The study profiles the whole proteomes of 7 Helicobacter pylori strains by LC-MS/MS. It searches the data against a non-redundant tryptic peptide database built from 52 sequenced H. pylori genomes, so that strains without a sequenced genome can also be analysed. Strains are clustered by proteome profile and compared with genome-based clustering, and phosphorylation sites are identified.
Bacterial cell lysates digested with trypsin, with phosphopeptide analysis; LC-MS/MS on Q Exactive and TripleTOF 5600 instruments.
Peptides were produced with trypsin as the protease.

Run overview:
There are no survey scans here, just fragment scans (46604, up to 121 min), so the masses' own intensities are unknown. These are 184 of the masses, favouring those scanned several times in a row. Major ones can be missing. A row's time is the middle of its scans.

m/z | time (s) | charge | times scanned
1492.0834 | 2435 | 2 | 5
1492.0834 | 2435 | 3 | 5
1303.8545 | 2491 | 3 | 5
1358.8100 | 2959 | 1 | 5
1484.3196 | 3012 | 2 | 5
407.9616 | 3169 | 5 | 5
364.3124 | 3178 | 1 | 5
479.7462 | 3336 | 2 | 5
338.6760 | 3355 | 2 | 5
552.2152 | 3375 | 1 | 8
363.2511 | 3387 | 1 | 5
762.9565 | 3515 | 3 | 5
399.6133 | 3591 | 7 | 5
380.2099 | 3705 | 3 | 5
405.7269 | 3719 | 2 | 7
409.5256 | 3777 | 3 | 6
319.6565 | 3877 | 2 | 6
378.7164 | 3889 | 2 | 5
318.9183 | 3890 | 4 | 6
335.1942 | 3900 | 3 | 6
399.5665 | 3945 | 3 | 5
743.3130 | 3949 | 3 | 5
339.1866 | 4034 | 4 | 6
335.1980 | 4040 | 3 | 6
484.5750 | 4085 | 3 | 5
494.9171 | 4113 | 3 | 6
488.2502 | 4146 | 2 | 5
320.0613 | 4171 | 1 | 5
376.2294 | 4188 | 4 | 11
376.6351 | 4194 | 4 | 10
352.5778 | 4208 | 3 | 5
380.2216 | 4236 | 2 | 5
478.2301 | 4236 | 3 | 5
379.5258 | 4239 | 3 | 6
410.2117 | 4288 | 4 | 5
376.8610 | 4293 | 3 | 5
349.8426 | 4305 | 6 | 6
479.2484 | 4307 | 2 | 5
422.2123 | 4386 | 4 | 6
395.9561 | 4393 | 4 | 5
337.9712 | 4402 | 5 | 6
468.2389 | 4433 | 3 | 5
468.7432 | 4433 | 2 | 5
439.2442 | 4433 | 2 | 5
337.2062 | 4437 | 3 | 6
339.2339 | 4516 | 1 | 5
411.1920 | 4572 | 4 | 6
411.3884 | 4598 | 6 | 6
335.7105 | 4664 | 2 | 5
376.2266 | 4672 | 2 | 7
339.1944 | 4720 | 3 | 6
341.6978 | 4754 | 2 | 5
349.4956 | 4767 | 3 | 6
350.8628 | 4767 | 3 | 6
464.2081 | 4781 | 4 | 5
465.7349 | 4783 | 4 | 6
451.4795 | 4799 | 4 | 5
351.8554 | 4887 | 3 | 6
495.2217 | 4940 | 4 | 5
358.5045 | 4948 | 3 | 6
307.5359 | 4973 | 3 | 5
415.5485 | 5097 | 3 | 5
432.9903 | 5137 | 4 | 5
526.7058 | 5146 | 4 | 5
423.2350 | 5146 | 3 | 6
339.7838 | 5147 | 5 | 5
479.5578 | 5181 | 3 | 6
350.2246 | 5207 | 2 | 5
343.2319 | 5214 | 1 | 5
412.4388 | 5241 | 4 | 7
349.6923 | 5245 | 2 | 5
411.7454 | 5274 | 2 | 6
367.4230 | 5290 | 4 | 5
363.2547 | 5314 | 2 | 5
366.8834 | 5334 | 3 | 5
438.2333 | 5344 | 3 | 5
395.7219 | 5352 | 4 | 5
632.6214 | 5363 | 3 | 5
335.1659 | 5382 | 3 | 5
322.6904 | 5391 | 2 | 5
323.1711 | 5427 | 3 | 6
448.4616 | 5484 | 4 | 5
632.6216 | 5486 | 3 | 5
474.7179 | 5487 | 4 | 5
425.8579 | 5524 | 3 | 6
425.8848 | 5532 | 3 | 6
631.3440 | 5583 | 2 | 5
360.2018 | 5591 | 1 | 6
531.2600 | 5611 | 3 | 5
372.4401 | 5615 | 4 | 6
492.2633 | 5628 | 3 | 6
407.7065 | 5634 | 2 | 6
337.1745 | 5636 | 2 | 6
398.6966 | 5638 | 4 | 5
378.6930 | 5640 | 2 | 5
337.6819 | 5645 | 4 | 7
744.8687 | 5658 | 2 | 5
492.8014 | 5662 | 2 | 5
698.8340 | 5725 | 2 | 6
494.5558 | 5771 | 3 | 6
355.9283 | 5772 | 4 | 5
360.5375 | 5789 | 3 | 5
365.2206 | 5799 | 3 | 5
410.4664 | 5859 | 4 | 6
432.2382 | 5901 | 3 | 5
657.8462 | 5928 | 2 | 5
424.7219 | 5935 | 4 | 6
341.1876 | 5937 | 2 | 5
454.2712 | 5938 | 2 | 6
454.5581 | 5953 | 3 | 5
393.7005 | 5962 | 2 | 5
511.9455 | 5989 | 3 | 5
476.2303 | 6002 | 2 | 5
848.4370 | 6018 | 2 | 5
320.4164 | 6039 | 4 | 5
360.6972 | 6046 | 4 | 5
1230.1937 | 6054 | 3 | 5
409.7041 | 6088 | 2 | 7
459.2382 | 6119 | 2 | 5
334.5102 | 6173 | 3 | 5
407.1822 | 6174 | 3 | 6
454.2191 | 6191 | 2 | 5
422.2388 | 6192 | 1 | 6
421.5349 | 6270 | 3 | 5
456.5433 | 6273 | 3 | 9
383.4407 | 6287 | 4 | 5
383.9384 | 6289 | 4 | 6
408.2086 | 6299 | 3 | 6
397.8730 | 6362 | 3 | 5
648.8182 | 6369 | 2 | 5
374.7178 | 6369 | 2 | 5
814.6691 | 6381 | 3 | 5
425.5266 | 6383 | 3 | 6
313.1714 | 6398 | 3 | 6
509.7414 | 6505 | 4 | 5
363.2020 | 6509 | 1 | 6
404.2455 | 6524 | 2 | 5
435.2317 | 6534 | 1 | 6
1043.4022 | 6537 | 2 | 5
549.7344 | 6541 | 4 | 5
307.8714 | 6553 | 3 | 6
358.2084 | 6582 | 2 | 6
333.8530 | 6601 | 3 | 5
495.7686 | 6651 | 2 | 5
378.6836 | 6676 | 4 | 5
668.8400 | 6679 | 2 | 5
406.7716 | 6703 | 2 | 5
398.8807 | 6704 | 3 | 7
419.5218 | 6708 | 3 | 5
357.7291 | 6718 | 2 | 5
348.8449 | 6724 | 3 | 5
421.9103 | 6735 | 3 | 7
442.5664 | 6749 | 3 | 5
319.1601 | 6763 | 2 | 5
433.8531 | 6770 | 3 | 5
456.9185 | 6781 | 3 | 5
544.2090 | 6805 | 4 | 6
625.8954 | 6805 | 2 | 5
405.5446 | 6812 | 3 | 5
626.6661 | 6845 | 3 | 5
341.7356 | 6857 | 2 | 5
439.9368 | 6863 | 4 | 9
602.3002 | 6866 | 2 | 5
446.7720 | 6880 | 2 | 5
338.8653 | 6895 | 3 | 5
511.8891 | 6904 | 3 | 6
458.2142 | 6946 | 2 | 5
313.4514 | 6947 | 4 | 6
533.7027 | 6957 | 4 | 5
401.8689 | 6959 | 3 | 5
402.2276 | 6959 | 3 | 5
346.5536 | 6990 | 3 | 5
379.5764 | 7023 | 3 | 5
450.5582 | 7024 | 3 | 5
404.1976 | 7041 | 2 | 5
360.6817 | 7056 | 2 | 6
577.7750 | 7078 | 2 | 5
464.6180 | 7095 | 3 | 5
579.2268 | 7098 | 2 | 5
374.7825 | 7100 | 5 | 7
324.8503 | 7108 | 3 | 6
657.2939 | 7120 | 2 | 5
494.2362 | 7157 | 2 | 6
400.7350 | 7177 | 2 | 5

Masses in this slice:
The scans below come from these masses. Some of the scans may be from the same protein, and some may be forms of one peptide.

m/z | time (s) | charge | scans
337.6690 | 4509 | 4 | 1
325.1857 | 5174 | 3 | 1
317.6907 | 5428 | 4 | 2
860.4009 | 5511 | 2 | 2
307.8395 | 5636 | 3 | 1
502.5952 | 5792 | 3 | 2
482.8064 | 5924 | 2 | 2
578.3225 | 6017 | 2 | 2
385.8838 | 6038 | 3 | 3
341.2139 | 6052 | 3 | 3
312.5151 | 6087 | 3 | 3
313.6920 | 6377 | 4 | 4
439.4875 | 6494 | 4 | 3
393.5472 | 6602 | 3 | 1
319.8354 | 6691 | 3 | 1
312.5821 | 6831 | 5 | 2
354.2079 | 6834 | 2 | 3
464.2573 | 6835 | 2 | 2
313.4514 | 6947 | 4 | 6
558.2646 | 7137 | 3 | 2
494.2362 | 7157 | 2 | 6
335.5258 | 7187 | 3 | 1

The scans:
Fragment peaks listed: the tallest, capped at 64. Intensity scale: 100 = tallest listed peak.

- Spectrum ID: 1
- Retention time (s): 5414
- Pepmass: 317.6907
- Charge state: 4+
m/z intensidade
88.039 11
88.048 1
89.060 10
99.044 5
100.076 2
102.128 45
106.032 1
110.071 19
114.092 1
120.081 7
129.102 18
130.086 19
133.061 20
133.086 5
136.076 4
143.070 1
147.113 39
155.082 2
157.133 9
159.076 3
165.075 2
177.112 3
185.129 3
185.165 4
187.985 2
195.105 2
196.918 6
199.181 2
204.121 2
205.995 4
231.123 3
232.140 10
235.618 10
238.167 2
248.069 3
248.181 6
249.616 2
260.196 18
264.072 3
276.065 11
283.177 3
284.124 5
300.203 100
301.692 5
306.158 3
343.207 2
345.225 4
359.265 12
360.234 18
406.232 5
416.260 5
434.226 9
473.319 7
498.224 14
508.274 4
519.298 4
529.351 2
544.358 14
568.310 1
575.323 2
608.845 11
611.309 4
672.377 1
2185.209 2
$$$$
Best hit: M[+15.9949]RGHIIAIGRK - 98%
Peaks accounted for: {"147.113": "y1", "110.071": "Imm-H", "130.086": "y1-NH3", "360.234": "y3", "129.102": "y1-H2O", "498.224": "b4", "544.358": "y5", "434.226": "b4-CH4SO", "473.319": "y4", "301.692": "parent-CH4SO(4+)", "611.309": "b5", "306.158": "b5(2+)", "249.616": "b4(2+)", "343.207": "y3-NH3"}

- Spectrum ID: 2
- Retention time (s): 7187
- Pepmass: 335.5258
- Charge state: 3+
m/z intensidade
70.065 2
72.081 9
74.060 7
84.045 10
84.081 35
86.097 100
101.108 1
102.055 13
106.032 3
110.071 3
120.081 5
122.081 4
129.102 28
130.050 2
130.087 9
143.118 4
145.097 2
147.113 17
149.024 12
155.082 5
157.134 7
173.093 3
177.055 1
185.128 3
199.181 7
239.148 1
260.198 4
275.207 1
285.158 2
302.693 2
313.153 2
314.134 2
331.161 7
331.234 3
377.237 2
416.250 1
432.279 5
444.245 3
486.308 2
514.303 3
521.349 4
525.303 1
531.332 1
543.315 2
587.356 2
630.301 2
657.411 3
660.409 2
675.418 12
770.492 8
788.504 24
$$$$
Best hit: KSDLETAIK - 99%
Peaks accounted for: {"86.097": "Imm-L/I", "84.081": "Imm-K-NH3", "129.102": "y1-H2O", "147.113": "y1", "102.055": "Imm-E", "84.045": "Imm-E-H2O", "130.087": "y1-NH3", "331.161": "b3", "157.134": "int AI-CO", "74.060": "y1(2+)", "432.279": "y4", "155.082": "int TA-H2O", "260.198": "y2", "444.245": "b4", "173.093": "int TA", "331.234": "y3", "185.128": "int AI", "543.315": "y5-H2O", "313.153": "b3-H2O", "145.097": "int TA-CO", "314.134": "b3-NH3", "101.108": "a1", "416.250": "a4"}

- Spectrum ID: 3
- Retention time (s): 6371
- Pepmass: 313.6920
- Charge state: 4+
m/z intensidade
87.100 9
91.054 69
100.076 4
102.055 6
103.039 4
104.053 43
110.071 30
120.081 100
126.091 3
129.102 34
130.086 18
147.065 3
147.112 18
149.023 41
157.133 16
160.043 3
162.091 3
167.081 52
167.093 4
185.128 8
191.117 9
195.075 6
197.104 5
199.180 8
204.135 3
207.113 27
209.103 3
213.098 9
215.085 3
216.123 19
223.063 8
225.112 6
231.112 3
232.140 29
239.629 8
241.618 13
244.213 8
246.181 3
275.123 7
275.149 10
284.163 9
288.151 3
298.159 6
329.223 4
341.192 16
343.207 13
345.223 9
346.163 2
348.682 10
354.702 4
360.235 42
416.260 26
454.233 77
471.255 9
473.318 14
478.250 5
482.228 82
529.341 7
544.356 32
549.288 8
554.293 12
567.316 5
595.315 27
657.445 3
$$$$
Relative to scan 1, this peptide measures about 15.99 Da lighter. Shared peaks include scan 1's y1, y3, y4 and y5. Shifted by that mass, divided by the ion's charge: that scan's b4 to 482.228, b4(2+) to 241.618, b5 to 595.315, b5(2+) to 298.159.
Best hit: MRGHIIAIGRK - 99%
Peaks accounted for: {"482.228": "b4", "454.233": "a4", "104.053": "Imm-M", "360.235": "y3", "129.102": "y1-H2O", "544.356": "y5", "110.071": "Imm-H", "595.315": "b5", "147.112": "y1", "130.086": "y1-NH3", "473.318": "y4", "343.207": "y3-NH3", "241.618": "b4(2+)", "298.159": "b5(2+)", "567.316": "a5", "354.702": "b6(2+)", "329.223": "y6(2+)", "288.151": "b2", "657.445": "y6"}

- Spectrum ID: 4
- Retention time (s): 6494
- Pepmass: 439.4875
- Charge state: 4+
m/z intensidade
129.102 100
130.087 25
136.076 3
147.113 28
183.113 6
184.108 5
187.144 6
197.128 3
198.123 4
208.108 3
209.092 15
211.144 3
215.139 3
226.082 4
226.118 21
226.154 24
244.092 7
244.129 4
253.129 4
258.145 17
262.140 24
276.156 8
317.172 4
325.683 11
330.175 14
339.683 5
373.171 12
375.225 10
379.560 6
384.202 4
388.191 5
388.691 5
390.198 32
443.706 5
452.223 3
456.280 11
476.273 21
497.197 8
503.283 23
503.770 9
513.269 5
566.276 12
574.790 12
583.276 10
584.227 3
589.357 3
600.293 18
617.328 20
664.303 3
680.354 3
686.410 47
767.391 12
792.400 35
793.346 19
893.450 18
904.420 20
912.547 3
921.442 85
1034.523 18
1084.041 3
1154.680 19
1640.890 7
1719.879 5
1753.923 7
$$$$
Best hit: NKNEDDKPKPLTLDK - 50% / NKNEDDKPKPLTIDK - 50%
The sequence fits with Ile and with Leu.
Peaks accounted for, taking the likeliest candidate: {"129.102": "y1-H2O", "686.410": "y6", "147.113": "y1", "130.087": "y1-NH3", "262.140": "y2", "476.273": "y4", "226.118": "b2-NH3", "1154.680": "y10", "574.790": "b10-H2O(2+)", "456.280": "y8(2+)", "375.225": "y3", "1640.890": "y14", "244.129": "y2-H2O", "589.357": "y5", "584.227": "b5-NH3"}

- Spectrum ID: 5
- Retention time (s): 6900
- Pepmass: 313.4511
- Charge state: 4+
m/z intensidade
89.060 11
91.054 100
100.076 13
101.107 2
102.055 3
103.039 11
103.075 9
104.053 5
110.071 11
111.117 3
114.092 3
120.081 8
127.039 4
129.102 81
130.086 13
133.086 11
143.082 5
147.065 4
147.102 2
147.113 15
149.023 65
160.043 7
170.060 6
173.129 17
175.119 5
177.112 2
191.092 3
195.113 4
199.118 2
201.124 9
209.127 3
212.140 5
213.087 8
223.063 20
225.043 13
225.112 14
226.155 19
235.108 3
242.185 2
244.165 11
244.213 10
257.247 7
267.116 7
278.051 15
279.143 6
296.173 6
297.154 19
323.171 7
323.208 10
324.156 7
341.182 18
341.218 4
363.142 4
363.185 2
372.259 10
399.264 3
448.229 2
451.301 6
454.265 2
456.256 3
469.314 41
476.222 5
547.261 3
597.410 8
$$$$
Best hit: KPDISLKPPKK - 98%
Peaks accounted for: {"129.102": "y1-H2O", "469.314": "y4", "226.155": "b2", "341.182": "b3", "147.113": "y1", "130.086": "y1-NH3", "372.259": "y3", "597.410": "y5", "324.156": "b3-NH3", "323.171": "b3-H2O", "451.301": "y4-H2O", "399.264": "y7(2+)", "209.127": "b2-NH3", "101.107": "a1", "454.265": "b4"}

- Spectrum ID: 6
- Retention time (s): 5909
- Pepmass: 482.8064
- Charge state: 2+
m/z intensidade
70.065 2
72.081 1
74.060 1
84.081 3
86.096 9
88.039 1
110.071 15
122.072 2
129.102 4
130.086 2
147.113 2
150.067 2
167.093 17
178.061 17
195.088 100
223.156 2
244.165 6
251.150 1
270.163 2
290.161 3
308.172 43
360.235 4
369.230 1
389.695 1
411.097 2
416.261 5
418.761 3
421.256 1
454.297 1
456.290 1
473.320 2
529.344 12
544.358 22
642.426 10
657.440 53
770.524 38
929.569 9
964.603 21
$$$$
Compared with scan 3, this peptide measures about 287.14 Da lighter. Recurring here: scan 3's y1, y3, y4, y5 and y6. Moved by the same mass: that scan's b4 to 195.088 (b2 here), b5 to 308.172 (b3 here).
Best hit: GHIIAIGRK - 99%
Peaks accounted for: {"195.088": "b2", "657.440": "y6", "308.172": "b3", "770.524": "y7", "544.358": "y5", "964.603": "parent", "167.093": "a2", "110.071": "Imm-H", "86.096": "Imm-L/I", "360.235": "y3", "129.102": "y1-H2O", "290.161": "b3-H2O", "84.081": "Imm-K-NH3", "473.320": "y4", "147.113": "y1", "130.086": "y1-NH3", "223.156": "int HI-CO", "421.256": "b4", "454.297": "y8(2+)", "251.150": "int HI", "456.290": "y4-NH3"}

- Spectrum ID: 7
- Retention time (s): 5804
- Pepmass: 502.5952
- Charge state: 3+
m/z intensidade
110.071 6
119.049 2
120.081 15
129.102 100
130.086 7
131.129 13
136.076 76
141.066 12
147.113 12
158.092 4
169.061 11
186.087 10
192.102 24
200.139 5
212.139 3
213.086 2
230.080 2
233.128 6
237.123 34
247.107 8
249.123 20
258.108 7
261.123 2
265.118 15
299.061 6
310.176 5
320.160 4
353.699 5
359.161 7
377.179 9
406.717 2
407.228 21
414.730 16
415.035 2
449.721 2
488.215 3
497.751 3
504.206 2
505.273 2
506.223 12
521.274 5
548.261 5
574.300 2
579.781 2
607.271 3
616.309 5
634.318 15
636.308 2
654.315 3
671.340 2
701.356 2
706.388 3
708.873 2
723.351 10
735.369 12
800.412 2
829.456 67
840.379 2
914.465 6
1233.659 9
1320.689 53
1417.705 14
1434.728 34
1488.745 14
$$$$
Best hit: ANSLREEGKNPYK - 99%
Peaks accounted for: {"129.102": "y1-H2O", "136.076": "Imm-Y", "1320.689": "y11", "1434.728": "y12", "407.228": "y3", "1417.705": "y12-NH3", "147.113": "y1", "169.061": "b2-NH3", "186.087": "b2", "1233.659": "y10", "130.086": "y1-NH3", "310.176": "y2", "353.699": "y6(2+)", "521.274": "y4", "158.092": "a2", "654.315": "b6-NH3", "706.388": "y6", "671.340": "b6", "840.379": "b8-NH3"}

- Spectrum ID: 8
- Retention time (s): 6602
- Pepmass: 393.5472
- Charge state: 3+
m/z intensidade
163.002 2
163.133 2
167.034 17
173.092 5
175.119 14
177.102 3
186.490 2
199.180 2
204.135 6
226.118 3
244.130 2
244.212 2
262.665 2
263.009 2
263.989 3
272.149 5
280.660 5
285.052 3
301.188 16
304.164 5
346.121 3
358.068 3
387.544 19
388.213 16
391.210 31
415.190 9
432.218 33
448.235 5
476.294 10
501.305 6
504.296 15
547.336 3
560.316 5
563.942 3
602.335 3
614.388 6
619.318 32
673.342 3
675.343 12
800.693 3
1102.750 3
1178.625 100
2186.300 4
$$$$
Best hit: RFSLDKQER - 99%
Peaks accounted for: {"1178.625": "parent", "432.218": "y3", "619.318": "b5", "391.210": "b3", "387.544": "parent-H2O(3+)", "504.296": "b4", "175.119": "y1", "675.343": "y5", "415.190": "y3-NH3", "280.660": "y4(2+)", "304.164": "y2", "272.149": "y4-NH3(2+)", "560.316": "y4", "244.130": "int DK"}

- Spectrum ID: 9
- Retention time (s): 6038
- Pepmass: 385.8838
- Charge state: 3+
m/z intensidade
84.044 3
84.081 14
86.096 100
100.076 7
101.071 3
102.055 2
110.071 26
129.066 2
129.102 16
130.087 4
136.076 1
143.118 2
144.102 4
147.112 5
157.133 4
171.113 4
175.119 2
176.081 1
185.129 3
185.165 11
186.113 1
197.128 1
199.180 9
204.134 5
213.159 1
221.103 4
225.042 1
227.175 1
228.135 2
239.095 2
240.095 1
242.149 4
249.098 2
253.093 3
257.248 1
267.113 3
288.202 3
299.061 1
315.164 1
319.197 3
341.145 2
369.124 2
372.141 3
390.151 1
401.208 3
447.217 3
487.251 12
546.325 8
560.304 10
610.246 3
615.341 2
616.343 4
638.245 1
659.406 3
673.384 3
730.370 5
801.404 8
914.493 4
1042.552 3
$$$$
Best hit: IGALADKPNEK - 99%
Peaks accounted for: {"86.096": "Imm-L/I", "129.102": "y1-H2O", "84.081": "Imm-K-NH3", "487.251": "y4", "801.404": "y7", "147.112": "y1", "730.370": "y6", "914.493": "y8", "130.087": "y1-NH3", "157.133": "int AL-CO", "171.113": "b2", "242.149": "b3", "401.208": "y7(2+)", "84.044": "Imm-E-H2O", "101.071": "int GA-CO", "1042.552": "y10", "185.129": "int AL", "615.341": "y5", "129.066": "int GA", "341.145": "int PNE", "102.055": "Imm-E", "143.118": "a2", "315.164": "int ADK"}

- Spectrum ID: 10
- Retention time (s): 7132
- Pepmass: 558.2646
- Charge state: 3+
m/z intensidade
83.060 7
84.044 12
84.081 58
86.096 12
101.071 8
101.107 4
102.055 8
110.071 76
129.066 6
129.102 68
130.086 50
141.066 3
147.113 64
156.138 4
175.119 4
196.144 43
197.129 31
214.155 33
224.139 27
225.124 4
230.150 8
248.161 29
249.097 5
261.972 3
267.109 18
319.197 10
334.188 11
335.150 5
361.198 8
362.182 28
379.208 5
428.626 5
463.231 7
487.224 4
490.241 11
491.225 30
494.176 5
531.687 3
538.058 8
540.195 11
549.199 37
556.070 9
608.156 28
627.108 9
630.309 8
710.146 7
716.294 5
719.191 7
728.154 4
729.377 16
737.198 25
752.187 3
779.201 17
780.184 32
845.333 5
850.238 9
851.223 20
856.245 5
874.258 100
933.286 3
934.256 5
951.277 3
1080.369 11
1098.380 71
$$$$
Best hit: SRGADDNEVVFH[+57.0215]NR - 40%
Peaks accounted for: {"110.071": "Imm-H", "729.377": "y5", "84.044": "Imm-E-H2O", "102.055": "Imm-E", "630.309": "y4", "716.294": "b7", "845.333": "b8", "487.224": "b5", "175.119": "y1"}

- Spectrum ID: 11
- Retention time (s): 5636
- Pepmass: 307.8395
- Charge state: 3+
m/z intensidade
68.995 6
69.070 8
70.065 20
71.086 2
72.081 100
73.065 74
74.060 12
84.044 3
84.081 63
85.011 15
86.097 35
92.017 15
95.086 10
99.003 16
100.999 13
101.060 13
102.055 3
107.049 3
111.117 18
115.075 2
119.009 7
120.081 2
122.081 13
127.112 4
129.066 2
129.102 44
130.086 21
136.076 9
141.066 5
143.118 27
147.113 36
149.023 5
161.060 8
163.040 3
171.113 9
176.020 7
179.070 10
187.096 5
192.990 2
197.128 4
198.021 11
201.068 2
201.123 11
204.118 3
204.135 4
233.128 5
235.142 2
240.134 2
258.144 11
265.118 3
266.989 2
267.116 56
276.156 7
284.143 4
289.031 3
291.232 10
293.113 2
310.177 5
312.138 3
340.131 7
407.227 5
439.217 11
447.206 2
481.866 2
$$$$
Best hit: KLDGTPYK - 65%
Peaks accounted for: {"84.081": "Imm-K-NH3", "129.102": "y1-H2O", "147.113": "y1", "86.097": "Imm-L/I", "130.086": "y1-NH3", "70.065": "Imm-P", "74.060": "y1(2+)", "258.144": "b5(2+)", "136.076": "Imm-Y", "407.227": "y3", "310.177": "y2", "204.118": "y3(2+)"}

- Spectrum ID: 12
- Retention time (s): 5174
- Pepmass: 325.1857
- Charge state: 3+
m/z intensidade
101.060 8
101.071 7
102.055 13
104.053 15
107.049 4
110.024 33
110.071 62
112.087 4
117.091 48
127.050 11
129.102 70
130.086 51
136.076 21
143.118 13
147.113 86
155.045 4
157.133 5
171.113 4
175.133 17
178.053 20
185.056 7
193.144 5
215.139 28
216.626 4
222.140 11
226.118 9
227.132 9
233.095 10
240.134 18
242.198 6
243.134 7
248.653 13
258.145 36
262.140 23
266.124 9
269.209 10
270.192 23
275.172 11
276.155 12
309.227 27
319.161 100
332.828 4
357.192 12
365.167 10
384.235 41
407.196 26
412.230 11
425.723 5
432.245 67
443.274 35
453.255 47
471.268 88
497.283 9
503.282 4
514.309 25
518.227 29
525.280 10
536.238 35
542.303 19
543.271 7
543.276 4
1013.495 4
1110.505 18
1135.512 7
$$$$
Best hit: RLNSALGDK - 99%
Peaks accounted for: {"319.161": "y3", "471.268": "b4", "147.113": "y1", "129.102": "y1-H2O", "432.245": "y4", "130.086": "y1-NH3", "453.255": "b4-H2O", "384.235": "b3", "443.274": "a4", "514.309": "a5", "262.140": "y2", "270.192": "b2", "542.303": "b5", "143.118": "int LG-CO", "525.280": "b5-NH3", "227.132": "b4-H2O(2+)", "242.198": "a2", "112.087": "Imm-R-NH3", "171.113": "int LG", "216.626": "y4(2+)", "503.282": "y5"}

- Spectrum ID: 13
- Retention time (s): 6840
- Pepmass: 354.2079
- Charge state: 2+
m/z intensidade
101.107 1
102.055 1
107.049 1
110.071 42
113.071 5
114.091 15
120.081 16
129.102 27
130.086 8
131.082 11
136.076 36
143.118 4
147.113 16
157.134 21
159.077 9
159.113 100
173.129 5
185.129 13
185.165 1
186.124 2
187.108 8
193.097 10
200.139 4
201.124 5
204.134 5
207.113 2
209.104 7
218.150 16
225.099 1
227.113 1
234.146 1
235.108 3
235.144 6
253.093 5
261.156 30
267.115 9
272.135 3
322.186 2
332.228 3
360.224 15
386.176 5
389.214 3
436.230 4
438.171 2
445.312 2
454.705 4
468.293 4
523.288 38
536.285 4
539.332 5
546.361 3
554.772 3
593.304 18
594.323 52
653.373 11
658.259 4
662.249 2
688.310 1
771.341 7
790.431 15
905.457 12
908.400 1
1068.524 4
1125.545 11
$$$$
Best hit: IAYVGGK - 99%
Peaks accounted for: {"594.323": "y6", "523.288": "y5", "136.076": "Imm-Y", "261.156": "y3", "129.102": "y1-H2O", "157.134": "a2", "147.113": "y1", "360.224": "y4", "185.129": "b2", "130.086": "y1-NH3", "187.108": "y2-NH3", "204.134": "y2", "186.124": "y2-H2O", "101.107": "Imm-K"}

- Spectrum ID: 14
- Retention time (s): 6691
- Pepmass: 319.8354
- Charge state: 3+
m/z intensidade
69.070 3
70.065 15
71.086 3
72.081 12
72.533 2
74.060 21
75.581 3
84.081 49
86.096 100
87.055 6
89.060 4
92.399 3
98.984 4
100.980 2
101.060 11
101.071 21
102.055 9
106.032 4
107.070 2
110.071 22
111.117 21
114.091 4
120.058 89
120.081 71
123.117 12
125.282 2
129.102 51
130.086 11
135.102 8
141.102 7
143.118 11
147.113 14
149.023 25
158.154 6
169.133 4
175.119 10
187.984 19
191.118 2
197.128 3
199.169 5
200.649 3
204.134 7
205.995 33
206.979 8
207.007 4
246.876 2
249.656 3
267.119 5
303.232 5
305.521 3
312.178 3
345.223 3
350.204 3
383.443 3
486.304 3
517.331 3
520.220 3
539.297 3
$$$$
Best hit: unknown

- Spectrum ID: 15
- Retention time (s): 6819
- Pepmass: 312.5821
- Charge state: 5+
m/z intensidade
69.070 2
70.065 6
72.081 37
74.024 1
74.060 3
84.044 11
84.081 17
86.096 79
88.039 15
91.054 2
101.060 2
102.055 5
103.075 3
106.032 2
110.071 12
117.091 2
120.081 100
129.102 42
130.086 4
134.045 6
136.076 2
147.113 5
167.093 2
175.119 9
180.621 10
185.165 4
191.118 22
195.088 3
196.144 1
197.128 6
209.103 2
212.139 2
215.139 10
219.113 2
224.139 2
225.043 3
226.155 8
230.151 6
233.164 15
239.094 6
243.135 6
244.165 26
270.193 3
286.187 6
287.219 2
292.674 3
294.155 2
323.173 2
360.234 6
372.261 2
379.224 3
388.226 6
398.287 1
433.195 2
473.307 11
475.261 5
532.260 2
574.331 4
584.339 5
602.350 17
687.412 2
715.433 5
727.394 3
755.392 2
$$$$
Best hit: QLVTHGHVLVDGKR - 90%
Peaks accounted for: {"86.096": "Imm-L/I", "72.081": "Imm-V", "84.081": "Imm-K-NH3", "88.039": "Imm-D", "110.071": "Imm-H", "84.044": "Imm-Q-NH3", "180.621": "y3(2+)", "175.119": "y1", "360.234": "y3", "286.187": "y2-NH3", "475.261": "y4", "574.331": "y5", "74.060": "Imm-T", "755.392": "b7-H2O", "433.195": "int THGH", "687.412": "y6", "224.139": "b2-H2O", "294.155": "int GHV"}

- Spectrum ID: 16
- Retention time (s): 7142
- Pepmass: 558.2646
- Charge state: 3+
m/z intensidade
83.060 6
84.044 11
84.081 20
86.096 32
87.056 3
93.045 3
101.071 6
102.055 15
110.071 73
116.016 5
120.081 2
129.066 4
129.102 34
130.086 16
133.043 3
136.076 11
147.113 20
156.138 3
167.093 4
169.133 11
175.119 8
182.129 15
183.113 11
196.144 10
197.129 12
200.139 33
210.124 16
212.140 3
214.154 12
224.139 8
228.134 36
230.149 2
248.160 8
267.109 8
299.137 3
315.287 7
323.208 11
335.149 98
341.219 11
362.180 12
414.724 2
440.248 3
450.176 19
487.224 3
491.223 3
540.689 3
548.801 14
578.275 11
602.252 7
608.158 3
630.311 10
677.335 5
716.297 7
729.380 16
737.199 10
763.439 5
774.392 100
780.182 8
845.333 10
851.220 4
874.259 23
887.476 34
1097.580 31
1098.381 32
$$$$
Best hit: SRGADDNEVVFH[+57.0215]NR - 40%
Peaks accounted for: {"110.071": "Imm-H", "729.380": "y5", "102.055": "Imm-E", "84.044": "Imm-E-H2O", "630.311": "y4", "845.333": "b8", "175.119": "y1", "716.297": "b7", "602.252": "b6", "87.056": "Imm-N", "487.224": "b5", "120.081": "Imm-F", "414.724": "y6(2+)"}

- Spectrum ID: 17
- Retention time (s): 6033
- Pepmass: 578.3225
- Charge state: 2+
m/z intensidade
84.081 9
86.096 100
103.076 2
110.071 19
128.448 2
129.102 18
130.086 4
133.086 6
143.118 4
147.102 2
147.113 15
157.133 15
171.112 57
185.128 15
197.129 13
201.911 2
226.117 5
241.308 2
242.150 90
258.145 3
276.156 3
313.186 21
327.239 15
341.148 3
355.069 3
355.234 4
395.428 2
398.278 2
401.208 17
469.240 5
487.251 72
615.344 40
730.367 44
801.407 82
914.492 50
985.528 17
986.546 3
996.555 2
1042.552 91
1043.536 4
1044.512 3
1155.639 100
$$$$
The same neutral mass as scan 9, at another charge and at about the same time. Shared peaks include that scan's y1, y4, y5, y6, y7, y7(2+), y8 and y10.
Best hit: IGALADKPNEK - 99%
Peaks accounted for: {"1155.639": "parent", "86.096": "Imm-L/I", "1042.552": "y10", "242.150": "b3", "801.407": "y7", "487.251": "y4", "171.112": "b2", "914.492": "y8", "730.367": "y6", "615.344": "y5", "313.186": "int GALA", "129.102": "y1-H2O", "401.208": "y7(2+)", "985.528": "y9", "185.128": "int AL", "147.113": "y1", "157.133": "int AL-CO", "327.239": "a4", "84.081": "Imm-K-NH3", "469.240": "y4-H2O", "130.086": "y1-NH3", "355.234": "b4", "143.118": "a2", "258.145": "y2-H2O", "341.148": "int PNE", "276.156": "y2"}

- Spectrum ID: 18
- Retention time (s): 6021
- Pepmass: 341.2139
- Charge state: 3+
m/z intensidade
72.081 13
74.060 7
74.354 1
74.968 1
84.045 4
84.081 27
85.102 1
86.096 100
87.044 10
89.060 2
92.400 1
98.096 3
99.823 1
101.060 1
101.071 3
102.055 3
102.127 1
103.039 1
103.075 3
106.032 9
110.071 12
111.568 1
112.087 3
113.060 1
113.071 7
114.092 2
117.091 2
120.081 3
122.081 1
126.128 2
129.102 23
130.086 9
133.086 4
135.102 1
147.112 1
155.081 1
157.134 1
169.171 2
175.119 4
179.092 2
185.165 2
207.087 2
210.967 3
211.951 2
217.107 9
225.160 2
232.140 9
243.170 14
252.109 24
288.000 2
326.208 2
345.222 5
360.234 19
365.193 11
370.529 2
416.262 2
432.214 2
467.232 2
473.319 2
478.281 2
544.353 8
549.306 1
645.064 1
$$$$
Best hit: NHIIAIGRK - 98%
Peaks accounted for: {"86.096": "Imm-L/I", "84.081": "Imm-K-NH3", "252.109": "b2", "129.102": "y1-H2O", "360.234": "y3", "110.071": "Imm-H", "365.193": "b3", "130.086": "y1-NH3", "544.353": "y5", "74.060": "y1(2+)", "112.087": "Imm-R-NH3", "473.319": "y4", "478.281": "b4", "147.112": "y1"}

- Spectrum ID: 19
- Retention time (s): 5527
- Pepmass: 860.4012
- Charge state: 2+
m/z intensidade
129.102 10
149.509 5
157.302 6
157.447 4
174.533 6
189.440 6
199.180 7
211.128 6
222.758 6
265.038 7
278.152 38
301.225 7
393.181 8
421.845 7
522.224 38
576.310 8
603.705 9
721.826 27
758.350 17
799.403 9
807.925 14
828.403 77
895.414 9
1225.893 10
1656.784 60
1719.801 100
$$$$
Best hit: IIEHM[+15.9949]NAHHVEDMK - 90%
Peaks accounted for: {"1719.801": "parent", "828.403": "parent-CH4SO(2+)", "522.224": "y4", "278.152": "y2", "721.826": "b12(2+)", "758.350": "y6", "129.102": "y1-H2O", "895.414": "y7", "393.181": "y3", "199.180": "a2"}

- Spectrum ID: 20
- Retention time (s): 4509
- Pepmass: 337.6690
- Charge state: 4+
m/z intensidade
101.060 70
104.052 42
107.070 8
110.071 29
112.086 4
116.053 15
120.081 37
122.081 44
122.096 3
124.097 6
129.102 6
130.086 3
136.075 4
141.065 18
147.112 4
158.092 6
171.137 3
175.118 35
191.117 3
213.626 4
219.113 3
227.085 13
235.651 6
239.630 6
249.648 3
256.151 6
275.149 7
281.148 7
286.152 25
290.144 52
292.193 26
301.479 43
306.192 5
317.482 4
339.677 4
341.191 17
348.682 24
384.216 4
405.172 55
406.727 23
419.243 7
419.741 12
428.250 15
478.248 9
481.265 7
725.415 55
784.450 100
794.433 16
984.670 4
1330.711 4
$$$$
Best hit: RRGQINSMDDR - 99%
Peaks accounted for: {"725.415": "b6", "405.172": "y3", "290.144": "y2", "104.052": "Imm-M", "175.118": "y1", "406.727": "b7(2+)", "794.433": "b7-H2O", "481.265": "b4-NH3", "158.092": "y1-NH3", "306.192": "b5(2+)", "112.086": "Imm-R-NH3", "249.648": "b4(2+)"}

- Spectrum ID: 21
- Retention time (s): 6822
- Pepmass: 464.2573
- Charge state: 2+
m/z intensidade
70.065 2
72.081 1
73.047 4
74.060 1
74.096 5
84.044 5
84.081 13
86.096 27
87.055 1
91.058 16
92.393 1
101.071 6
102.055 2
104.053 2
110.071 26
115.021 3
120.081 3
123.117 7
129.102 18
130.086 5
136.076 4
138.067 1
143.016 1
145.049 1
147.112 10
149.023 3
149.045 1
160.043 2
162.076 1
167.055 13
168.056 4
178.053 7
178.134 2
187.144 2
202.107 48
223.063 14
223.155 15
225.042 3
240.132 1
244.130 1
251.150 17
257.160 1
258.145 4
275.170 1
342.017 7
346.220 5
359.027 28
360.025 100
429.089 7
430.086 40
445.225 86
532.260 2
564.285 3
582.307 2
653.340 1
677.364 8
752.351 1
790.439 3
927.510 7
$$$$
Best hit: HLISMAQK - 99%
Peaks accounted for: {"86.096": "Imm-L/I", "110.071": "Imm-H", "129.102": "y1-H2O", "251.150": "b2", "223.155": "a2", "84.081": "Imm-K-NH3", "147.112": "y1", "677.364": "y6", "927.510": "parent", "101.071": "Imm-Q", "130.086": "y1-NH3", "84.044": "Imm-Q-NH3", "346.220": "b3-H2O", "258.145": "y2-NH3", "564.285": "y5", "790.439": "y7", "582.307": "b5", "104.053": "Imm-M", "257.160": "y2-H2O", "653.340": "b6", "275.170": "y2"}

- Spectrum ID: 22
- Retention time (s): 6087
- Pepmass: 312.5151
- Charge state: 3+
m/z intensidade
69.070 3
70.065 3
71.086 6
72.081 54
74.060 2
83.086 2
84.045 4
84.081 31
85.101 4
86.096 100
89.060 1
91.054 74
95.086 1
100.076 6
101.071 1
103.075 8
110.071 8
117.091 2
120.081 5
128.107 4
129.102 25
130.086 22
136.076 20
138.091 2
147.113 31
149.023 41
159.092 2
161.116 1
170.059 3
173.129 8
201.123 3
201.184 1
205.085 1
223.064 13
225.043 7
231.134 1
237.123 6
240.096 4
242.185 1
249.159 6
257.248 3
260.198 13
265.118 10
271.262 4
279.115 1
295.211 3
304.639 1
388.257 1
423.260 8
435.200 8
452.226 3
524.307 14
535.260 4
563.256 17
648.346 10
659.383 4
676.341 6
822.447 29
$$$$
Best hit: LYRDQLK - 95%
Peaks accounted for: {"86.096": "Imm-L/I", "147.113": "y1", "84.081": "Imm-K-NH3", "822.447": "y6", "129.102": "y1-H2O", "130.086": "y1-NH3", "136.076": "Imm-Y", "563.256": "int YRDQ", "260.198": "y2", "648.346": "a5", "435.200": "int YRD", "676.341": "b5", "249.159": "a2", "659.383": "y5", "84.045": "Imm-Q-NH3", "74.060": "y1(2+)", "101.071": "Imm-Q", "388.257": "y3", "242.185": "y2-H2O"}

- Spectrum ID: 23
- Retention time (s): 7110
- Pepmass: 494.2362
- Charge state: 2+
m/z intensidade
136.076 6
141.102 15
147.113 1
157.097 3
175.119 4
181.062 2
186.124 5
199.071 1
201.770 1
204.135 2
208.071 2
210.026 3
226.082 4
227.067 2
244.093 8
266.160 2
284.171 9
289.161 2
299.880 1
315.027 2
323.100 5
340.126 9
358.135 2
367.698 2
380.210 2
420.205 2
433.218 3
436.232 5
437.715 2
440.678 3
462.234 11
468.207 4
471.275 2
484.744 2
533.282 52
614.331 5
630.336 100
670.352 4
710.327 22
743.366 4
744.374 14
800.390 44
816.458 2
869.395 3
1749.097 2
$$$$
Best hit: ENNPPFNR - 99%
Peaks accounted for: {"630.336": "y5", "533.282": "y4", "744.374": "y6", "340.126": "b3-H2O", "244.093": "b2", "436.232": "y3", "175.119": "y1", "226.082": "b2-H2O", "358.135": "b3", "227.067": "b2-NH3", "289.161": "y2"}

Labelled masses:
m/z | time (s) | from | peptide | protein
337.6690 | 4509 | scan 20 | RRGQINSMDDR | fusA
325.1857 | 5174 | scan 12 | RLNSALGDK | HP_1037
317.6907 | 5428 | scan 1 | M[+15.9949]RGHIIAIGRK | YbhB/YbcL family Raf kinase inhibitor-like protein (A0ABD7CAT9)
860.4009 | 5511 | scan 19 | IIEHM[+15.9949]NAHHVEDMK | HugZ family heme oxygenase (A0AAE7TS34)
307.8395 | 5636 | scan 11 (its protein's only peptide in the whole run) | KLDGTPYK (uncertain) | a variant or close relative of Agmatine deiminase (A0ABD7CA78), if the peptide is right (rests on one peptide)
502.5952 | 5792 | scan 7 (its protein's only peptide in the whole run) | ANSLREEGKNPYK | lysS (rests on one peptide)
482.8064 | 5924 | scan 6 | GHIIAIGRK | YbhB/YbcL family Raf kinase inhibitor-like protein (A0ABD7CAT9)
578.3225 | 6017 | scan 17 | IGALADKPNEK | L-glutamate gamma-semialdehyde dehydrogenase (A0A7K1NZN3)
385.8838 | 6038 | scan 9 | IGALADKPNEK | L-glutamate gamma-semialdehyde dehydrogenase (A0A7K1NZN3)
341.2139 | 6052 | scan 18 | NHIIAIGRK | a variant or close relative of YbhB/YbcL family Raf kinase inhibitor-like protein (A0ABD7CAT9)
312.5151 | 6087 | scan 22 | LYRDQLK | SurA protein (A0A4Y4XKU2)
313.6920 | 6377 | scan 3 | MRGHIIAIGRK | YbhB/YbcL family Raf kinase inhibitor-like protein (A0ABD7CAT9)
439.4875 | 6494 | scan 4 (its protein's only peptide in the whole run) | NKNEDDKPKPLTLDK (I or L uncertain) | Outer membrane beta-barrel protein (A0AAE7TRQ2) (rests on one peptide)
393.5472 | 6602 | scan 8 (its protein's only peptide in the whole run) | RFSLDKQER | Purine-nucleoside phosphorylase (A0A1Q9JBG2) (rests on one peptide)
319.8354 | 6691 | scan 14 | not assigned | -
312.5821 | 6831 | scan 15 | QLVTHGHVLVDGKR | rpsD
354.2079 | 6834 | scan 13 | IAYVGGK | HugZ family heme oxygenase (A0AAE7TS34)
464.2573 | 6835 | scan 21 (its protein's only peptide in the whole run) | HLISMAQK | nth (rests on one peptide)
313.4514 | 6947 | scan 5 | KPDISLKPPKK | Beta-(1,3)-galactyltransferase (H6VYV0)
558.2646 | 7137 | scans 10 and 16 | SRGADDNEVVFH[+57.0215]NR (only a guess) | a variant or close relative of adk, if the peptide is right
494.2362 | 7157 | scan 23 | ENNPPFNR | infC
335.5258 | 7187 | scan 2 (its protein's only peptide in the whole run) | KSDLETAIK | prfA (rests on one peptide)

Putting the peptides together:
- Scans 1, 3, 6 and 18: 3 peptides of YbhB/YbcL family Raf kinase inhibitor-like protein (HGK51_01135, A0ABD7CAT9) or of its close relatives.
- Scans 13 and 19: 2 peptides of HugZ family heme oxygenase (HG562_01845, A0AAE7TS34). These scans cover residues 5-18 and 235-241 of its 251 residues.